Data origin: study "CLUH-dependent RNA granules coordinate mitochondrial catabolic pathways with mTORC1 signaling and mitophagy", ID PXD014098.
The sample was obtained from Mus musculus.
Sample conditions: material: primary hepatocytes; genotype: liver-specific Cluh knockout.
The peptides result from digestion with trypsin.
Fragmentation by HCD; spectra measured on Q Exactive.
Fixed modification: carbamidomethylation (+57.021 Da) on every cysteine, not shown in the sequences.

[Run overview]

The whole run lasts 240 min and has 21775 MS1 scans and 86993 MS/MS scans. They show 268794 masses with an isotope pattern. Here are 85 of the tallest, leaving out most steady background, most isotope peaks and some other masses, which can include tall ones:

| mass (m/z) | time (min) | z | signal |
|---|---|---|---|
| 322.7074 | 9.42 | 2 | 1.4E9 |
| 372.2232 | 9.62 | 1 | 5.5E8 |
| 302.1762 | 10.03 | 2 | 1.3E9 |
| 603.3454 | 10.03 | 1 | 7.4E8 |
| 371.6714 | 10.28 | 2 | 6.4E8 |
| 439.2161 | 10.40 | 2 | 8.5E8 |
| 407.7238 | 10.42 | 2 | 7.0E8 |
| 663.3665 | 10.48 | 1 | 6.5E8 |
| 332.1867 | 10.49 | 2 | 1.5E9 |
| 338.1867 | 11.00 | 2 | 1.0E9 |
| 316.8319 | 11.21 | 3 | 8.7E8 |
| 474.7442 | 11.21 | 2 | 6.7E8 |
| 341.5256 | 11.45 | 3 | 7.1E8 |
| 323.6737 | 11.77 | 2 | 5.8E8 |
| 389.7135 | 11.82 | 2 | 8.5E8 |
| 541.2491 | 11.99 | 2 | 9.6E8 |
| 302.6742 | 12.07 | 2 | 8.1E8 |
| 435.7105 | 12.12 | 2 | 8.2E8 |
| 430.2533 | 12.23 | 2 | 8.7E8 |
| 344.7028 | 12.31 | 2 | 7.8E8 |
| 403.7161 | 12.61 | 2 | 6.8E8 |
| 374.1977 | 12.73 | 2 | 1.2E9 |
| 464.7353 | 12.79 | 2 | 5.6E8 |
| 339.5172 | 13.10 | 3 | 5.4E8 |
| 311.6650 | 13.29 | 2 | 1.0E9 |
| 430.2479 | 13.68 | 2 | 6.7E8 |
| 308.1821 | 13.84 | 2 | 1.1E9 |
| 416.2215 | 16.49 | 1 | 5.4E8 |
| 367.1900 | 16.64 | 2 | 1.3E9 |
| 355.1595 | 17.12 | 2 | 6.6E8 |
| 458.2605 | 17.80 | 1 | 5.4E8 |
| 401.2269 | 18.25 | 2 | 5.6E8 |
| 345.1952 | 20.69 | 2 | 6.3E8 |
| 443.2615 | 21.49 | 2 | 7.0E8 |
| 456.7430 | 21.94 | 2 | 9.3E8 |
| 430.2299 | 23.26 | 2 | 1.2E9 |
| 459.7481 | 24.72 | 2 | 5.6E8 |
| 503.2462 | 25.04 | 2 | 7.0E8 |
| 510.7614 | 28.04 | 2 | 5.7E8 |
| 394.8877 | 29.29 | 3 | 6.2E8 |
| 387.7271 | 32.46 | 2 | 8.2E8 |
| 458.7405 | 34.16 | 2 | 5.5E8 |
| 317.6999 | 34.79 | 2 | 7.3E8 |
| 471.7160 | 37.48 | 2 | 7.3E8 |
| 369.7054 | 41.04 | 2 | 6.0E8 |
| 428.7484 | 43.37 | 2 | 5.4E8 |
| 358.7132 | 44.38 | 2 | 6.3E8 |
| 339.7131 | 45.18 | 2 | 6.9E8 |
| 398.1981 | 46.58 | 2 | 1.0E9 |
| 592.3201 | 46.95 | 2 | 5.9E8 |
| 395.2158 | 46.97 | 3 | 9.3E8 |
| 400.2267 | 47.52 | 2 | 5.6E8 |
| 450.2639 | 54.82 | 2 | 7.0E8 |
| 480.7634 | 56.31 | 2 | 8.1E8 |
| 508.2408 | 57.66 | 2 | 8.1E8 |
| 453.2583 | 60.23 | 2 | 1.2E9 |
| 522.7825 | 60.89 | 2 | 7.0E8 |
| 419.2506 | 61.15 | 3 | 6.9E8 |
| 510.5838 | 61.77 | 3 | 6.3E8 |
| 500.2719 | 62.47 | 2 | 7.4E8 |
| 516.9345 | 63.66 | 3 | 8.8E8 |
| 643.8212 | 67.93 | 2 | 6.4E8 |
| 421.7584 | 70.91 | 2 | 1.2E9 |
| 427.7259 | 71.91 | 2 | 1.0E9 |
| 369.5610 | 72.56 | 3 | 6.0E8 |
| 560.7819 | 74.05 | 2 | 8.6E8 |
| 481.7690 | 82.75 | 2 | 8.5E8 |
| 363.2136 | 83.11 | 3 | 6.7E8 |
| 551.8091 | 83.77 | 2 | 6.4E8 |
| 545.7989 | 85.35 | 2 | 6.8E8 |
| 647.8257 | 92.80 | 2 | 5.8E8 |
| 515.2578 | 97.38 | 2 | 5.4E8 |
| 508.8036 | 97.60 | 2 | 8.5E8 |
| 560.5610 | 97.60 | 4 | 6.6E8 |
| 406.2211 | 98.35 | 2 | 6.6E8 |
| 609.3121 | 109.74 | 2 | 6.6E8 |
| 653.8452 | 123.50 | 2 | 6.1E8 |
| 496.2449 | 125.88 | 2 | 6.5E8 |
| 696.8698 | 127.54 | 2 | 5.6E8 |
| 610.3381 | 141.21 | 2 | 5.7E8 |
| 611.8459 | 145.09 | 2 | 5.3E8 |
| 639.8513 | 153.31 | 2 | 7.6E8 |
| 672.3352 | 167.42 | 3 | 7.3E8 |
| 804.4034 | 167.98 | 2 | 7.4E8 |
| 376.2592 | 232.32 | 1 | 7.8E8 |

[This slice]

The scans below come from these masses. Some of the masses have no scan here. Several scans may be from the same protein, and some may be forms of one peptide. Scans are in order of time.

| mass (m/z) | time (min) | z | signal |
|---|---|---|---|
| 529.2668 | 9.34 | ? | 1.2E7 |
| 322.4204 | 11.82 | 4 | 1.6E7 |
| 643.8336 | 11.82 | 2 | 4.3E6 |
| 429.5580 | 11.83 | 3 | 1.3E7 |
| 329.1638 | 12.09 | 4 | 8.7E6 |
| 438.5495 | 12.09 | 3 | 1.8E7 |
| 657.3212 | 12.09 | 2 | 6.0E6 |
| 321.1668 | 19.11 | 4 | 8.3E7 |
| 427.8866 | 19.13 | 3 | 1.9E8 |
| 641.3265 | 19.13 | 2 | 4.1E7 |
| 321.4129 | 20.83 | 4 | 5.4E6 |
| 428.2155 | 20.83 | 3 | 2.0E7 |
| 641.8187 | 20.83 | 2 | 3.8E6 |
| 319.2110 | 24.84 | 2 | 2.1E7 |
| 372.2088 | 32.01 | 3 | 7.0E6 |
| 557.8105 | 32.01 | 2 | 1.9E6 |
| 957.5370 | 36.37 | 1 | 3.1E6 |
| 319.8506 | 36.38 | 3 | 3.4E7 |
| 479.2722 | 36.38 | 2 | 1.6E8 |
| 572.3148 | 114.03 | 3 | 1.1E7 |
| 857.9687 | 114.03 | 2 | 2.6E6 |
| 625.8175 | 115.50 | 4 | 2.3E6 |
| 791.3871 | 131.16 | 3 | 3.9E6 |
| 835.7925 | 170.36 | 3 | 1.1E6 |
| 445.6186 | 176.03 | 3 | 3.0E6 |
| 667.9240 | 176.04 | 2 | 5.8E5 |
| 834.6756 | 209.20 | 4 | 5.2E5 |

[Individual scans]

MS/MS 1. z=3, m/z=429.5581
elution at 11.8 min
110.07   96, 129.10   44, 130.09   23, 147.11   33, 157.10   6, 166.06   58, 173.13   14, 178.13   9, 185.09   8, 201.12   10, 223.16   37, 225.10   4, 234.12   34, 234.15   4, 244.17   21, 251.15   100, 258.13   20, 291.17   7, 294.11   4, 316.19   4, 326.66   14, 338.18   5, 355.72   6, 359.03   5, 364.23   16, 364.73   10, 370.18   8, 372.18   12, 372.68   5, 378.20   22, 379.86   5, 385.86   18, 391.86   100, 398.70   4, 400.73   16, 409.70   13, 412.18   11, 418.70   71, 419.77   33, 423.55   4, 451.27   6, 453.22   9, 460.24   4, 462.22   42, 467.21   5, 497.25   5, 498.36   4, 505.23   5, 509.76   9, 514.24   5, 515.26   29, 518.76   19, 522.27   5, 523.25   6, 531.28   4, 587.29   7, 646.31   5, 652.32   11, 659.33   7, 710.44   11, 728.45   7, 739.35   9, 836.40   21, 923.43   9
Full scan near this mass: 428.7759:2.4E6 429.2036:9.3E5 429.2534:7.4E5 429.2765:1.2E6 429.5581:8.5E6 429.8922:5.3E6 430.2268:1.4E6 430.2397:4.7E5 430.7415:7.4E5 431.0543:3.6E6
Annotated peaks: y1+ +K (147.11), y2+ +S (234.15), y3+ +G (291.17), y4+ +S (378.20), y5+ +H (515.26), y5++ (258.13), y6+ +H (652.32), y6++ (326.66), y7+ +S (739.35), y7++ (370.18), y8+ +P (836.40), y8++ (418.70), y9+ +S (923.43), y9++ (462.22), y10++ +L (518.76), y11++ +H (587.29), y11+++ (391.86), b2+ +IH (251.15), b3+ +L (364.23), b4+ +S (451.27), y1-H2O+ (129.10), y1-NH3+ (130.09), y5-H2O+ (497.25), y8-H2O++ (409.70), y9-H2O++ (453.22), y10-H2O++ (509.76), a2+ (223.16), precursor-H2O+++ (423.55), internal SP-CO (157.10), internal LS-CO (173.13), internal SP (185.09), internal LS (201.12), internal SH (225.10), internal HLS (338.18), immonium H (110.07)
Sequences that fit:
- IHLSPSHHSGSK: 0.99
From: Succinate dehydrogenase [ubiquinone] cytochrome b small subunit, mitochondrial (Sdhd, Q9CXV1)

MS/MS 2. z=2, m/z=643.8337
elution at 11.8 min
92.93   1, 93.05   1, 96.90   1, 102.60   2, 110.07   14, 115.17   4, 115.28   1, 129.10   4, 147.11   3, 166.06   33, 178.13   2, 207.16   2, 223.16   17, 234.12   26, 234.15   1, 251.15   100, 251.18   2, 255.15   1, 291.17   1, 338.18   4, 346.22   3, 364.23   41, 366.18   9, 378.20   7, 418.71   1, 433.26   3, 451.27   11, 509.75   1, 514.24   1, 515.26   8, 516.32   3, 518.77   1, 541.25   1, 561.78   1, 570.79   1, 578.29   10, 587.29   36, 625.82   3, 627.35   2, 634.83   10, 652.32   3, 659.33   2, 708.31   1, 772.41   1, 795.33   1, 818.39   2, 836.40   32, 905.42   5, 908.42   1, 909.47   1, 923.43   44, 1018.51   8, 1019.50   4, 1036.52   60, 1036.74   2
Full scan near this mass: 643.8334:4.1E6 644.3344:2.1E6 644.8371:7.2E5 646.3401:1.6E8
The same neutral mass as scan 1, in a different charge state and at about the same time. Recurring here: that scan's y4+, y5+, y6+, y8+, y8++, y9+, y10++ and y11++.
Annotated peaks: y1+ +K (147.11), y2+ +S (234.15), y3+ +G (291.17), y4+ +S (378.20), y5+ +H (515.26), y6+ +H (652.32), y8+ +PS (836.40), y8++ (418.71), y9+ +S (923.43), y10+ +L (1036.52), y10++ (518.77), y11++ +H (587.29), b2+ +IH (251.15), b3+ +L (364.23), b4+ +S (451.27), b7+ +PSH (772.41), b8+ +H (909.47), b11++ +SGS (570.79), y1-H2O+ (129.10), y8-H2O+ (818.39), y9-H2O+ (905.42), y10-H2O+ (1018.51), y10-NH3+ (1019.50), y10-H2O++ (509.75), y11-H2O++ (578.29), b3-H2O+ (346.22), b4-H2O+ (433.26), b11-H2O++ (561.78), a2+ (223.16), precursor-H2O++ (634.83), internal HLS (338.18), immonium H (110.07)
Sequences that fit:
- IHLSPSHHSGSK: 0.99
From: Succinate dehydrogenase [ubiquinone] cytochrome b small subunit, mitochondrial (Sdhd, Q9CXV1)

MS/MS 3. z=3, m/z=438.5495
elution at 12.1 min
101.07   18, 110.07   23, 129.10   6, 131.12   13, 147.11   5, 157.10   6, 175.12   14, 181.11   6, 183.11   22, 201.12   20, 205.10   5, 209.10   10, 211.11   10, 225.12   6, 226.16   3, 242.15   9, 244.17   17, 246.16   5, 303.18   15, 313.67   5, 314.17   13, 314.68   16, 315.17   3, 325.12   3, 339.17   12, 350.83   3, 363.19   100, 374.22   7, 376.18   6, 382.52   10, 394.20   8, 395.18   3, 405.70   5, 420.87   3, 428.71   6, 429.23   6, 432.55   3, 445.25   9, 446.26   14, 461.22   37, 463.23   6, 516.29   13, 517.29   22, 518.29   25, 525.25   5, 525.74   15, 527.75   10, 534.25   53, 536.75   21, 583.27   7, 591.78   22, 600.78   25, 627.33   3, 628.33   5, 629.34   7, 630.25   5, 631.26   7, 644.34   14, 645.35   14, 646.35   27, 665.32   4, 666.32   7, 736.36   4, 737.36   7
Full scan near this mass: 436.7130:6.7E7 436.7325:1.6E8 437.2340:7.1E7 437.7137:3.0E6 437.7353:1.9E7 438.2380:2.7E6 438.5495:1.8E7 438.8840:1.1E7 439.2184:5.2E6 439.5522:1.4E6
Annotated peaks: y1+ +R (175.12), y2+ +Q (303.18), y5++ +HRE (363.19), y7++ +EW[Dioxidation] (536.75), y8++ +Q (600.78), b2+ +IQ (242.15), y6-H2O++ (463.23), y7-H2O++ (527.75), y8-H2O++ (591.78), b2-NH3+ (225.12), precursor-H2O+++ (432.55), immonium Q (101.07), immonium H (110.07)
Sequences that fit:
- IQEW[Dioxidation]HREQR: 0.90
From: Carboxylesterase 3A (Ces3a, Q63880) (or a close relative)

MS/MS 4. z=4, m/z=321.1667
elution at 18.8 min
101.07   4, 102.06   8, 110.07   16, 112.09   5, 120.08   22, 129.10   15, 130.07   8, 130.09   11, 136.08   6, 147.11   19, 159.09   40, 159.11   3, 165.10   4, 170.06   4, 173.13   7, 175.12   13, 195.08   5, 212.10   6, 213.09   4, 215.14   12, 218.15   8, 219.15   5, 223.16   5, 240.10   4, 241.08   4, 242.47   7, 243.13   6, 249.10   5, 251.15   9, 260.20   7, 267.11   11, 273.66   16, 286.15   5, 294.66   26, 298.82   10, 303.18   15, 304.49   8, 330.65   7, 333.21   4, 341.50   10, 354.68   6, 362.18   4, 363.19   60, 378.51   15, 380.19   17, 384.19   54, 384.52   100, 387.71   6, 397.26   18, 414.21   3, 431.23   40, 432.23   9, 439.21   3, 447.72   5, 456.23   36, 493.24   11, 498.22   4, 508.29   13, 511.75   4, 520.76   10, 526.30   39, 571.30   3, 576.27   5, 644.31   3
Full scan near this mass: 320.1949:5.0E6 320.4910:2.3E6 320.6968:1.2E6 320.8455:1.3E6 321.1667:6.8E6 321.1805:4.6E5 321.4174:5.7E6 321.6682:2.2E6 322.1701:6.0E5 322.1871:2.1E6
Relative to scan 3, the neutral mass is about 31.99 Da lighter. The peaks in common include scan 3's y1+, y2+ and y5++. Shifted by that mass, divided by the ion's charge: that scan's y7++ to 520.76.
Annotated peaks: y1+ +R (175.12), y2+ +Q (303.18), y3+ +E (432.23), y4++ +R (294.66), y5++ +H (363.19), y5+++ (242.47), y6++ +W (456.23), y6+++ (304.49), y7++ +E (520.76), y2-NH3+ (286.15), y3-H2O+ (414.21), y4-NH3+ (571.30), y5-NH3++ (354.68), y6-NH3++ (447.72), y7-H2O++ (511.75), y8-NH3++ (576.27), immonium H (110.07), immonium W (159.09)
Sequences that fit:
- IQEWHREQR: 0.99
From: Carboxylesterase 3A (Ces3a, Q63880) (or a close relative)

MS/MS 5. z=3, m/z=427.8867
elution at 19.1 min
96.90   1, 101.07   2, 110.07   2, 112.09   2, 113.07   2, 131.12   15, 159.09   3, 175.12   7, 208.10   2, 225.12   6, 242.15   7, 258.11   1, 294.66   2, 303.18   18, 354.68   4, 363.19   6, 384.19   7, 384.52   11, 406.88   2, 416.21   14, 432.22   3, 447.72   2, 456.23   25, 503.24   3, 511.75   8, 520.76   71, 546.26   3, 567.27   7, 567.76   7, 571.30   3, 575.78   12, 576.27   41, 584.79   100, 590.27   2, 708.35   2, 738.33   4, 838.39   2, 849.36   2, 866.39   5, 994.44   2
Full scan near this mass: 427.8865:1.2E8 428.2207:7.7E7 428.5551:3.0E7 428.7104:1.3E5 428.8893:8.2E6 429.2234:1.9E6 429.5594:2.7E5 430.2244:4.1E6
The same neutral mass as scan 4, at another charge and at about the same time. The peaks in common include that scan's y1+, y2+, y3+, y4++, y5++, y6++ and y7++.
Annotated peaks: y1+ +R (175.12), y2+ +Q (303.18), y3+ +E (432.22), y4++ +R (294.66), y5++ +H (363.19), y6++ +W (456.23), y7++ +E (520.76), y8++ +Q (584.79), b2+ +IQ (242.15), y3-NH3++ (208.10), y4-NH3+ (571.30), y5-NH3+ (708.35), y5-NH3++ (354.68), y6-NH3++ (447.72), y7-H2O++ (511.75), y8-H2O++ (575.78), y8-NH3++ (576.27), b2-NH3+ (225.12), internal QE (258.11), immonium Q (101.07), immonium H (110.07), immonium R-NH3 (112.09), immonium W (159.09)
Sequences that fit:
- IQEWHREQR: 0.99
From: Carboxylesterase 3A (Ces3a, Q63880) (or a close relative)

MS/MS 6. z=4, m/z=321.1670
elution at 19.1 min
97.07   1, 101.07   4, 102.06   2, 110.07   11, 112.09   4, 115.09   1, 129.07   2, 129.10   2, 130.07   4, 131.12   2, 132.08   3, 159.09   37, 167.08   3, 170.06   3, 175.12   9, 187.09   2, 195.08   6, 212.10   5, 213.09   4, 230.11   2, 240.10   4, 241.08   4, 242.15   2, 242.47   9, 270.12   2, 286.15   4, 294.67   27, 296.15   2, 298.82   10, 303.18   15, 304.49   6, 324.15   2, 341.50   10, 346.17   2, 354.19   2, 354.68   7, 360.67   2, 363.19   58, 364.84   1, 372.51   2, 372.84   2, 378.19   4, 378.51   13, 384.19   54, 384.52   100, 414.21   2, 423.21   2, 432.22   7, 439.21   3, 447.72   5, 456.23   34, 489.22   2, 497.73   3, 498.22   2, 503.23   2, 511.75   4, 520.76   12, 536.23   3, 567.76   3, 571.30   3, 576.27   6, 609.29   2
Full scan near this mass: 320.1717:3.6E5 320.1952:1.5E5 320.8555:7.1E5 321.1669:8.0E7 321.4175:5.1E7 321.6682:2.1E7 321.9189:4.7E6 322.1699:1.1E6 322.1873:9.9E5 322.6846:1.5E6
The same neutral mass as scan 5, in a different charge state and at about the same time. The peaks in common include that scan's b2+, y1+, y2+, y3+, y4++, y5++, y6++ and y7++.
Annotated peaks: y1+ +R (175.12), y2+ +Q (303.18), y3+ +E (432.22), y4++ +R (294.67), y5++ +H (363.19), y5+++ (242.47), y6++ +W (456.23), y6+++ (304.49), y7++ +E (520.76), b2+ +IQ (242.15), y2-NH3+ (286.15), y3-H2O+ (414.21), y4-NH3+ (571.30), y5-H2O++ (354.19), y5-NH3++ (354.68), y6-NH3++ (447.72), y7-H2O++ (511.75), y8-NH3++ (576.27), internal WH (324.15), internal HRE (423.21), internal EWHR (609.29), immonium Q (101.07), immonium E (102.06), immonium H (110.07), immonium R-NH3 (112.09), immonium W (159.09)
Sequences that fit:
- IQEWHREQR: 0.99
From: Carboxylesterase 3A (Ces3a, Q63880) (or a close relative)

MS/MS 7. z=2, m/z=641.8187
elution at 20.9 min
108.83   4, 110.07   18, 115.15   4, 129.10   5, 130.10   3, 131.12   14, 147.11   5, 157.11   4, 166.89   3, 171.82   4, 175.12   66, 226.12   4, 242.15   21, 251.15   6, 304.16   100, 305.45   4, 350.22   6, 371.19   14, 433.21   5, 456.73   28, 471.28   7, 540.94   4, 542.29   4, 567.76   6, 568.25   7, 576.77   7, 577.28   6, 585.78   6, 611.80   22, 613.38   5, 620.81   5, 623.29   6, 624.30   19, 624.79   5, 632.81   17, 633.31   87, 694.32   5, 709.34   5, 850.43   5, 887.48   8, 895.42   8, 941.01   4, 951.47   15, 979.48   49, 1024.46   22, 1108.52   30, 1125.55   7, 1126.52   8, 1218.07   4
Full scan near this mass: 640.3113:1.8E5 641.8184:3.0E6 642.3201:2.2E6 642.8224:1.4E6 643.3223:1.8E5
Compared with scan 6, the neutral mass is about 0.98 Da heavier. Recurring here: scan 6's b2+ and y1+. Shifted by that mass, divided by the ion's charge: scan 6's y2+ to 304.16, y3+ to 433.21, y6++ to 456.73.
Annotated peaks: y1+ +R (175.12), y2+ +Q[Deamidated] (304.16), y3+ +E (433.21), y6++ +WHR (456.73), b2+ +IQ (242.15), b3+ +E (371.19), b6+ +WHR (850.43), b7+ +E (979.48), b8+ +Q[Deamidated] (1108.52), y5-NH3+ (709.34), y6-NH3+ (895.42), y7-NH3+ (1024.46), y8-NH3++ (576.77), precursor-H2O++ (632.81), precursor-NH3++ (633.31), immonium H (110.07)
Sequences that fit:
- IQEWHREQ[Deamidated]R: 0.99
From: Carboxylesterase 3A (Ces3a, Q63880) (or a close relative)

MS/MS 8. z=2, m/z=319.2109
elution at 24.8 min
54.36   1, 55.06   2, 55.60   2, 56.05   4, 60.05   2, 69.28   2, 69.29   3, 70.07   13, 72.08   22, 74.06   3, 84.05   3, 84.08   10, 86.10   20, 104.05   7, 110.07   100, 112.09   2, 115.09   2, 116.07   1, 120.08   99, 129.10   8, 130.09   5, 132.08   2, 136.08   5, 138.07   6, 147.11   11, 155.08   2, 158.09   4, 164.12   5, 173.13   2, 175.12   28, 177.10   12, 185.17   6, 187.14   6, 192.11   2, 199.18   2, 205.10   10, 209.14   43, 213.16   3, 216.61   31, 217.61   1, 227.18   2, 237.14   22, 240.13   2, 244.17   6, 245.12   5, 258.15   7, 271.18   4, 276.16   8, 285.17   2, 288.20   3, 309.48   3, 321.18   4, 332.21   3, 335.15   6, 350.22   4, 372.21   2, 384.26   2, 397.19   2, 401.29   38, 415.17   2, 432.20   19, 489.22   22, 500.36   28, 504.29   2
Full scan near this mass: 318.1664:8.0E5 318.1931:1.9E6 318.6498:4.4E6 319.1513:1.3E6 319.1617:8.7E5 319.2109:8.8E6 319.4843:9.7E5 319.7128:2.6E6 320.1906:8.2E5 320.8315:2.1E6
Annotated peaks: none made
Sequences that fit: none found

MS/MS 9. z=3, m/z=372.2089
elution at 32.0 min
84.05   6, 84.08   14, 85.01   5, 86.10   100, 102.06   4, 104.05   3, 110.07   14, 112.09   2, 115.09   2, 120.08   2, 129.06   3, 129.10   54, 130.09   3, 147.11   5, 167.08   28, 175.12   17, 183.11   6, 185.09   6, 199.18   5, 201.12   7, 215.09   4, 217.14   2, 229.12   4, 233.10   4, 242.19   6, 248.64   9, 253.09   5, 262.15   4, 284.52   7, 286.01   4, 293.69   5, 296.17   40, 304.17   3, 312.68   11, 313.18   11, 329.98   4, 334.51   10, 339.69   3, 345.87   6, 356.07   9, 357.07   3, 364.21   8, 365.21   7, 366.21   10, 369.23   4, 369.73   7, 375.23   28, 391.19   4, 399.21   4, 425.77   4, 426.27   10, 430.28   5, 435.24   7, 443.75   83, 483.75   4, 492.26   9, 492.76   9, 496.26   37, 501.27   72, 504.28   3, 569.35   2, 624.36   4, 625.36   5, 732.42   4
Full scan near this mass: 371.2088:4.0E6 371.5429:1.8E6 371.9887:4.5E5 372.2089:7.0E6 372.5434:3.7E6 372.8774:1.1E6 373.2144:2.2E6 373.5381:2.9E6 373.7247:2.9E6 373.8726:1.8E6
Annotated peaks: y1+ +R (175.12), y4+ +AAL (430.28), y5++ +R (293.69), y6++ +Y (375.23), y7++ +H (443.75), y7+++ (296.17), y8++ +D (501.27), y8+++ (334.51), b2+ +LD (229.12), y5-NH3+ (569.35), y6-NH3+ (732.42), y7-NH3++ (435.24), y8-H2O++ (492.26), y8-NH3++ (492.76), a2+ (201.12), precursor-H2O+++ (366.21), internal DH (253.09), immonium L/I (86.10), immonium H (110.07), immonium R-NH3 (112.09)
Sequences that fit:
- LDHYRAALR: 0.99
From: Peptidyl-prolyl cis-trans isomerase FKBP8 (Fkbp8, O35465)

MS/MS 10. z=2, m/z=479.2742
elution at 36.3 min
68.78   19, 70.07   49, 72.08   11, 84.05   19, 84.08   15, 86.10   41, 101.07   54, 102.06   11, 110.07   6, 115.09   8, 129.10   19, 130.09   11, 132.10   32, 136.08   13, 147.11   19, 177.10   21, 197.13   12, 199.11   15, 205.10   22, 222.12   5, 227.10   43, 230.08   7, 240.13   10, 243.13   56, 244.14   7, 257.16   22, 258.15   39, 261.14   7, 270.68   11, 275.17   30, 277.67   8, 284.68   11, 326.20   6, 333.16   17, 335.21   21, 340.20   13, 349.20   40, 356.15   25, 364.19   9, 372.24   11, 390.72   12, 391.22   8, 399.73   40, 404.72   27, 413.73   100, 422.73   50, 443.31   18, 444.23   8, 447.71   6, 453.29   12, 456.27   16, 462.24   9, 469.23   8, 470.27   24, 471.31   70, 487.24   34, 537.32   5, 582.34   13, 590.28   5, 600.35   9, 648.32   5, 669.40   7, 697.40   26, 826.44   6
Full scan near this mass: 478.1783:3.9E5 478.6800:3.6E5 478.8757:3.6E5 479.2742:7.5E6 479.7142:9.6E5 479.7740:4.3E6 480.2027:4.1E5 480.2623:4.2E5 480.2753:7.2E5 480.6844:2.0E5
Annotated peaks: y1+ +L (132.10), y2+ +E (261.14), y4+ +PE (487.24), b2+ +SR (244.14), b3+ +K (372.24), b4+ +V (471.31), b5++ +P (284.68), b6+ +E (697.40), b6++ (349.20), b7+ +E (826.44), b7++ (413.73), y2-H2O+ (243.13), y4-H2O+ (469.23), b4-H2O+ (453.29), b6-H2O++ (340.20), b7-H2O++ (404.72), a4+ (443.31), a6+ (669.40), precursor-H2O++ (470.27), internal VP (197.13), internal PE-CO (199.11), internal PE (227.10), internal PEE (356.15), immonium P (70.07), immonium V (72.08), immonium E-H2O (84.05), immonium K-NH3 (84.08), immonium L/I (86.10), immonium E (102.06)
Sequences that fit:
- SRKVPEEL: 0.99
From: Carboxylesterase 3A (Ces3a, Q63880) (or a close relative)

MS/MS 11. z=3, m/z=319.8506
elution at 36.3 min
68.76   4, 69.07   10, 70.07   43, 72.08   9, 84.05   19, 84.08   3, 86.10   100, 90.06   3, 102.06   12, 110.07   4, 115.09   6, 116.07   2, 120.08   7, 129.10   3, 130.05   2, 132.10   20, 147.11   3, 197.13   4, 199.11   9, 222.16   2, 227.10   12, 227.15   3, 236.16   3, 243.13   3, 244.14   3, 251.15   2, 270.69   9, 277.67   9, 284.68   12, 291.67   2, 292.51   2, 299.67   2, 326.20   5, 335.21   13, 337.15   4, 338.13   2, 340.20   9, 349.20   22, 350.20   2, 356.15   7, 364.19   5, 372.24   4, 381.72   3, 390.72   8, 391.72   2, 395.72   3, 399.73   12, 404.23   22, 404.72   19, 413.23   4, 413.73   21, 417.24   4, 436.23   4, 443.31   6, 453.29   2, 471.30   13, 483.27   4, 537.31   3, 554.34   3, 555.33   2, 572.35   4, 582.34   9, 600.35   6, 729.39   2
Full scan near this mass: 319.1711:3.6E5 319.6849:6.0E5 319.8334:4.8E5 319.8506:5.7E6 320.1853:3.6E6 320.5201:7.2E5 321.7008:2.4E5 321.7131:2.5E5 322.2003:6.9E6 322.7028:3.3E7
The same neutral mass as scan 10, at another charge and at about the same time. Recurring here: that scan's b2+, b3+, b4+, b5++, b6++, b7++ and y1+.
Annotated peaks: y1+ +L (132.10), b2+ +SR (244.14), b3+ +K (372.24), b4+ +V (471.30), b4++ (236.16), b5++ +P (284.68), b6++ +E (349.20), b7++ +E (413.73), y2-H2O+ (243.13), b4-H2O+ (453.29), b4-H2O++ (227.15), b6-H2O++ (340.20), a4+ (443.31), internal VP (197.13), internal PE-CO (199.11), internal PE (227.10), internal PEE-H2O (338.13), internal PEE (356.15), immonium P (70.07), immonium V (72.08), immonium E-H2O (84.05), immonium K-NH3 (84.08), immonium L/I (86.10), immonium E (102.06)
Sequences that fit:
- SRKVPEEL: 0.99
From: Carboxylesterase 3A (Ces3a, Q63880) (or a close relative)

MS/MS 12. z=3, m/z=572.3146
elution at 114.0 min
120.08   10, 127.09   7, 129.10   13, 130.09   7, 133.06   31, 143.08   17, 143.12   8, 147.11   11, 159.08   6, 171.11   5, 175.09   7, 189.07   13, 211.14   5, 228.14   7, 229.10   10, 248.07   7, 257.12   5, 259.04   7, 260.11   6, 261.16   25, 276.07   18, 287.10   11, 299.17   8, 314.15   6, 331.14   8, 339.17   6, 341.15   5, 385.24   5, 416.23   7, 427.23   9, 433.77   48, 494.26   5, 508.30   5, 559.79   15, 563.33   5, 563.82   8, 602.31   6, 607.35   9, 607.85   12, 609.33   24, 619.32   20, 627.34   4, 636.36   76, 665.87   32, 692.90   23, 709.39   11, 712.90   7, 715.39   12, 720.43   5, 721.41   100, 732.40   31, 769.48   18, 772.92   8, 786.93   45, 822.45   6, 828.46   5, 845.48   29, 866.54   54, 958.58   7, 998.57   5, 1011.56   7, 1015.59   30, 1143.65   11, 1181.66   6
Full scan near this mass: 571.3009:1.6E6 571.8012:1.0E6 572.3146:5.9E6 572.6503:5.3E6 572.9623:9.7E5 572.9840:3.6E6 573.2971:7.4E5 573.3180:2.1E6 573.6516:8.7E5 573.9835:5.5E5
Annotated peaks: y1+ +K (147.11), y2+ +N (261.16), y5+ +SRD (619.32), y6+ +L (732.40), y7+ +I (845.48), y8+ +L (958.58), y9+ +G (1015.59), y9++ (508.30), y10+ +Q (1143.65), y11++ +A (607.85), y12++ +G (636.36), y13++ +L (692.90), y14++ +G (721.41), y15++ +M (786.93), y16++ +A (822.45), b2+ +AA (143.08), b4+ +MG (331.14), y1-H2O+ (129.10), y1-NH3+ (130.09), y7-NH3+ (828.46), y9-NH3+ (998.57), y10-H2O++ (563.33), y10-NH3++ (563.82), y14-NH3++ (712.90), internal GL-CO (143.12), internal GL (171.11), internal MG (189.07), internal GLG (228.14), internal GAQ (257.12), internal AMG (260.11), internal QGL (299.17), internal GAQG (314.15)
Sequences that fit:
- AAMGLGAQGLILSRDNK: 0.99
From: 2-hydroxyacyl-CoA lyase 2 (Ilvbl, Q8BU33)

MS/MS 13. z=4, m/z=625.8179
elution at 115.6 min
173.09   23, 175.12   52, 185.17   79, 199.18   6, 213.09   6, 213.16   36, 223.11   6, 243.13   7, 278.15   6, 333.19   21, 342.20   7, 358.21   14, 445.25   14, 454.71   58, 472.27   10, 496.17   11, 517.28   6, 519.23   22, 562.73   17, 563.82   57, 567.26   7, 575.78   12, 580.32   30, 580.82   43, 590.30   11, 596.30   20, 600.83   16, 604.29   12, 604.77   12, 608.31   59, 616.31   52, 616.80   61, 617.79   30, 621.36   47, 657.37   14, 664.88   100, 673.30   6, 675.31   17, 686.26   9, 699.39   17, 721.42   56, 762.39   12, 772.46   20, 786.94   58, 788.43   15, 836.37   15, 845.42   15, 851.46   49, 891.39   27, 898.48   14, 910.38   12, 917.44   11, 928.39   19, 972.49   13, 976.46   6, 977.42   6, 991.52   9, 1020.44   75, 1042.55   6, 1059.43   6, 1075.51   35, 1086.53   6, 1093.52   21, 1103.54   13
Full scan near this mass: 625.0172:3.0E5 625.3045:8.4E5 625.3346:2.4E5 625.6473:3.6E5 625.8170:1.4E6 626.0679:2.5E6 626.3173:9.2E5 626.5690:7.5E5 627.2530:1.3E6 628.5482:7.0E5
Annotated peaks: y11++ (621.36), y12++ +S (664.88), y13++ +L (721.42), y14++ +M (786.94), y15++ +E (851.46), y19++ (1042.55), b2+ +TA (173.09), b7+ (686.26), b9+ +LE (928.39), b10+ +M (1059.43), b9-H2O+ (910.38)
Sequences that fit:
- TAEDGPDLEMLSGQERVALANRK: 0.90
From: Peptidyl-prolyl cis-trans isomerase FKBP8 (Fkbp8, O35465)

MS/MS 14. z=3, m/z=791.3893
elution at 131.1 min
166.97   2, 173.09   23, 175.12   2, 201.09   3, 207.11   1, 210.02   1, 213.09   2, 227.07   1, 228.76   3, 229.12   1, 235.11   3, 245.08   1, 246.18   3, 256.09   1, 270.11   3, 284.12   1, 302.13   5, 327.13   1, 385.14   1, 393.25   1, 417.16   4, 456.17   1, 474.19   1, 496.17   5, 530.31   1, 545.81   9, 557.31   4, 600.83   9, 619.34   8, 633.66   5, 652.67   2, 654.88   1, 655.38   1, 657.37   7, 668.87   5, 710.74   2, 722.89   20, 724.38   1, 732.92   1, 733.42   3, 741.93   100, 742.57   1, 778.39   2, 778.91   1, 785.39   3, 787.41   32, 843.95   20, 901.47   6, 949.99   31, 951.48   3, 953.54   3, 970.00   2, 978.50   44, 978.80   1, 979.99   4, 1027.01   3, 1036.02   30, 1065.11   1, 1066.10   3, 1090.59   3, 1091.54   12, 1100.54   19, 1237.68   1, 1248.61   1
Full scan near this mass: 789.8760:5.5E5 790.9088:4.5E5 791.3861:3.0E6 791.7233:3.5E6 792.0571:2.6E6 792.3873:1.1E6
Relative to scan 13, this peptide measures about 128.10 Da lighter. The peaks in common include scan 13's b2+. Shifted by that mass, divided by the ion's charge: scan 13's y11++ to 557.31 (y10++ here), y12++ to 600.83 (y11++ here), y13++ to 657.37 (y12++ here), y14++ to 722.89 (y13++ here), y15++ to 787.41 (y14++ here).
Annotated peaks: y1+ +R (175.12), y10++ (557.31), y11++ +S (600.83), y12++ +L (657.37), y13++ +M (722.89), y14++ +E (787.41), y15++ +L (843.95), y16++ +D (901.47), y17++ +P (949.99), y18++ +G (978.50), y19++ +D (1036.02), y20++ +E (1100.54), b2+ +TA (173.09), b3+ +E (302.13), b4+ +D (417.16), b5+ +G (474.19), y18-NH3++ (970.00), y19-H2O++ (1027.01), y20-H2O++ (1091.54), b3-H2O+ (284.12), b5-H2O+ (456.17), precursor-H2O+++ (785.39), internal AE (201.09), internal PD (213.09), internal ED-H2O (227.07), internal DL (229.12), internal ED (245.08), internal DGP (270.11), internal DGPD (385.14)
Sequences that fit:
- TAEDGPDLEMLSGQERVALANR: 0.99
From: Peptidyl-prolyl cis-trans isomerase FKBP8 (Fkbp8, O35465)

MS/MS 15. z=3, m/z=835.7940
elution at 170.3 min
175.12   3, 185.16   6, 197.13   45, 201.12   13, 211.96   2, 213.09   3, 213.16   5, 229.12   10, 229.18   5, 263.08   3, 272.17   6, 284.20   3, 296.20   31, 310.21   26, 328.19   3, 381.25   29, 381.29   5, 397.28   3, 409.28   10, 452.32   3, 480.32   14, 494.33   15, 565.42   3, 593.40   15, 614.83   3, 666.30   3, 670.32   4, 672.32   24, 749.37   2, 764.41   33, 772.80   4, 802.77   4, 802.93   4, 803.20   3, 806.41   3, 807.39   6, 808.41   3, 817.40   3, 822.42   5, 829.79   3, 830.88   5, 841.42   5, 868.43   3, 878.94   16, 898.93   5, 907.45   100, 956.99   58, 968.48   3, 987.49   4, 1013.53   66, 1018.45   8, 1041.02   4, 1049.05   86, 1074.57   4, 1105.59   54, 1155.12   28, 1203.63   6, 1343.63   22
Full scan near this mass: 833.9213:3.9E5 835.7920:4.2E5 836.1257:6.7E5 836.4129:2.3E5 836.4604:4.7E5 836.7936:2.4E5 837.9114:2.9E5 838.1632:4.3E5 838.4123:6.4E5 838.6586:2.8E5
Annotated peaks: y1+ +R (175.12), y2+ +P (272.17), y13++ (764.41), y15++ +ND (878.94), y16++ +G (907.45), y17++ +V (956.99), y18++ +L (1013.53), y19++ +A (1049.05), y20++ +I (1105.59), y21++ +V (1155.12), y22+++ +P (802.77), b2+ +VP (197.13), b3+ +V (296.20), b4+ +I (409.28), b5+ +A (480.32), b6+ +L (593.40), y16-NH3++ (898.93), a5+ (452.32), precursor-H2O+++ (829.79), internal VI-CO (185.16), internal IS (201.12), internal VI (213.16), internal VIA (284.20), internal PVI (310.21), internal PVIA (381.25), internal VIAL (397.28), internal PVIAL (494.33)
Sequences that fit:
- VPVIALVGNDAGWTQISREQVPR: 0.99
From: 2-hydroxyacyl-CoA lyase 2 (Ilvbl, Q8BU33)

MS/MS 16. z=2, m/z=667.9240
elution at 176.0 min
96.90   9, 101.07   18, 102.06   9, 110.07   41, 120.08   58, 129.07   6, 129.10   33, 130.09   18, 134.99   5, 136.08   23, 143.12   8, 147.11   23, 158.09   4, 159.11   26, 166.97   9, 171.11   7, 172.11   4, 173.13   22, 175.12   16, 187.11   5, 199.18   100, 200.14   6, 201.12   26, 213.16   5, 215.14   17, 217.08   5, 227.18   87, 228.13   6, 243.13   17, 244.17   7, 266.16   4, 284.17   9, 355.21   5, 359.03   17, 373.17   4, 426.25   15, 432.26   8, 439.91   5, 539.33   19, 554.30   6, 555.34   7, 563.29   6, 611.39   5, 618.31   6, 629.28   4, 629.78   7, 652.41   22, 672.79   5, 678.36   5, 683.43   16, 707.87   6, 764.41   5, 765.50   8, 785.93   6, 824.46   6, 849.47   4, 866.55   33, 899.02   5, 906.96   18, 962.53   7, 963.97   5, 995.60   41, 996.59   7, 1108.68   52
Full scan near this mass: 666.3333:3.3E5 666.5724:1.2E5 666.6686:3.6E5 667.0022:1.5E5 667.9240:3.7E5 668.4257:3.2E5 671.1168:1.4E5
Annotated peaks: y1+ +K (147.11), y2+ +H (284.17), y3+ +A (355.21), y4+ +A (426.25), y5+ +L (539.33), y6+ +L (652.41), y7+ +L (765.50), y8+ +T (866.55), y9+ +E (995.60), y10+ +L (1108.68), y11++ +L (611.39), b2+ +IL (227.18), b6+ (683.43), y1-H2O+ (129.10), y1-NH3+ (130.09), y2-H2O+ (266.16), a2+ (199.18), internal TL (215.14), internal LE (243.13), immonium E (102.06), immonium H (110.07)
Sequences that fit:
- ILLETLLLAAHK: 0.99
From: Glucokinase regulatory protein (Gckr, Q91X44)

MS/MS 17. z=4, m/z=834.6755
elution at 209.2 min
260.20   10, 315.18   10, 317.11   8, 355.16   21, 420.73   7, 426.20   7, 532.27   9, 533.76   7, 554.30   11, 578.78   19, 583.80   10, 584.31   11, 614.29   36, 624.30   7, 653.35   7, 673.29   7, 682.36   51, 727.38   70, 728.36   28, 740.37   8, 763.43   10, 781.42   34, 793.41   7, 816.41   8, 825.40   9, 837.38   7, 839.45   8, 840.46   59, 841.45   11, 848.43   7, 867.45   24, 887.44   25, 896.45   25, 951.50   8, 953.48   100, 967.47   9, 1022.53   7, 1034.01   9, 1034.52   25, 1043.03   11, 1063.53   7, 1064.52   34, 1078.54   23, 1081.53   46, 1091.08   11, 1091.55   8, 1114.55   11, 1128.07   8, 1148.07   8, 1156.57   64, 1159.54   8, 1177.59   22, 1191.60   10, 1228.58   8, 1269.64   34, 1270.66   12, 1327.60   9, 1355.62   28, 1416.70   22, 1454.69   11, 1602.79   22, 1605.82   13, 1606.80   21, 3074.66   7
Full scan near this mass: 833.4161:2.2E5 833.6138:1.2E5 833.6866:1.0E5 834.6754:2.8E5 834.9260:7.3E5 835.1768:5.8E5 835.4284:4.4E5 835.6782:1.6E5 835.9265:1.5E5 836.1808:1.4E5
Annotated peaks: y2+ +IK (260.20), y6+ (682.36), y7+ +V (781.42), y8+ +D (896.45), y9+ +G (953.48), y10+ +Q (1081.53), y15+ (1605.82), y16++ +K (867.45), y18++ +FW (1034.01), y20++ +DI (1148.07), y21++ +S (1191.60), y27+++ (1022.53), b5+ (614.29), b6+ +L (727.38), b7+ +L (840.46), b7++ (420.73), b10+ +NSD (1156.57), b10++ (578.78), b11+ +I (1269.64), b12+ +F (1416.70), b13+ +W (1602.79), b17++ (1043.03), b18++ +A (1078.54), b19++ +V (1128.07), y7-H2O+ (763.43), y10-H2O+ (1063.53), y10-NH3+ (1064.52), y10-H2O++ (532.27), y17-H2O++ (951.50), b17-NH3++ (1034.52), internal WK (315.18), internal NSD (317.11), internal PQE (355.16), internal PQEA (426.20)
Sequences that fit:
- NRDDLLLNSDIFWKPQEAVQGDVGSFMIK: 0.99
From: 2-hydroxyacyl-CoA lyase 2 (Ilvbl, Q8BU33)

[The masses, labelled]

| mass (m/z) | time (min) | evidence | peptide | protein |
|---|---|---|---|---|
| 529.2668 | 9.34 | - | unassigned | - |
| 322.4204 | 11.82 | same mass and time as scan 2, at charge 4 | IHLSPSHHSGSK | Sdhd |
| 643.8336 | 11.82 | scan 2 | IHLSPSHHSGSK | Sdhd |
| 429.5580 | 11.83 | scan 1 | IHLSPSHHSGSK | Sdhd |
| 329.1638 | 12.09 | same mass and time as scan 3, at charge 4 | IQEW[Dioxidation]HREQR | Ces3a (or a close relative) |
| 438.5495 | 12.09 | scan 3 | IQEW[Dioxidation]HREQR | Ces3a (or a close relative) |
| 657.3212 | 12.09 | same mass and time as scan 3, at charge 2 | IQEW[Dioxidation]HREQR | Ces3a (or a close relative) |
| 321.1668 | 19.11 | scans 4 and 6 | IQEWHREQR | Ces3a (or a close relative) |
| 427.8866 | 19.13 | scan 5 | IQEWHREQR | Ces3a (or a close relative) |
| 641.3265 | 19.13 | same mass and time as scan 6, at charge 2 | IQEWHREQR | Ces3a (or a close relative) |
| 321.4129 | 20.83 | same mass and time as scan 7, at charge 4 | IQEWHREQ[Deamidated]R | Ces3a (or a close relative) |
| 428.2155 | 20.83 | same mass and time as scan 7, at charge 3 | IQEWHREQ[Deamidated]R | Ces3a (or a close relative) |
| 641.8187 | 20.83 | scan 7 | IQEWHREQ[Deamidated]R | Ces3a (or a close relative) |
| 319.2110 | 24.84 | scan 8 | unassigned | - |
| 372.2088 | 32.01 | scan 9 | LDHYRAALR | Fkbp8 |
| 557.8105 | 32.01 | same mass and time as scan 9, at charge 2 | LDHYRAALR | Fkbp8 |
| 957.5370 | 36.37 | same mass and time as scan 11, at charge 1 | SRKVPEEL | Ces3a (or a close relative) |
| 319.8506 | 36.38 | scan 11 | SRKVPEEL | Ces3a (or a close relative) |
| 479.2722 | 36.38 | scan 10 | SRKVPEEL | Ces3a (or a close relative) |
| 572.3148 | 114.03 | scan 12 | AAMGLGAQGLILSRDNK | Ilvbl |
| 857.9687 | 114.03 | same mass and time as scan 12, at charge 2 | AAMGLGAQGLILSRDNK | Ilvbl |
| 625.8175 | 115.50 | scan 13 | TAEDGPDLEMLSGQERVALANRK | Fkbp8 |
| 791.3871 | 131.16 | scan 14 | TAEDGPDLEMLSGQERVALANR | Fkbp8 |
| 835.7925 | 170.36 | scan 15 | VPVIALVGNDAGWTQISREQVPR | Ilvbl |
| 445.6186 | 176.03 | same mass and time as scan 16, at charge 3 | ILLETLLLAAHK | Gckr |
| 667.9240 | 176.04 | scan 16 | ILLETLLLAAHK | Gckr |
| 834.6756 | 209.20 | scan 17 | NRDDLLLNSDIFWKPQEAVQGDVGSFMIK | Ilvbl |

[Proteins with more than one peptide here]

- Scans 3, 4, 5, 6, 7, 10 and 11: 2 peptides of Carboxylesterase 3A (Ces3a, Q63880). These scans cover residues 555-571 of its 571 residues. Each could also come from a close relative.
- Scans 9, 13 and 14: 3 peptides of Peptidyl-prolyl cis-trans isomerase FKBP8 (Fkbp8, O35465). These scans cover residues 192-214 and 275-283 of its 402 residues.
- Scans 12, 15 and 17: 3 peptides of 2-hydroxyacyl-CoA lyase 2 (Ilvbl, Q8BU33). These scans cover residues 376-404, 539-561 and 578-594 of its 632 residues.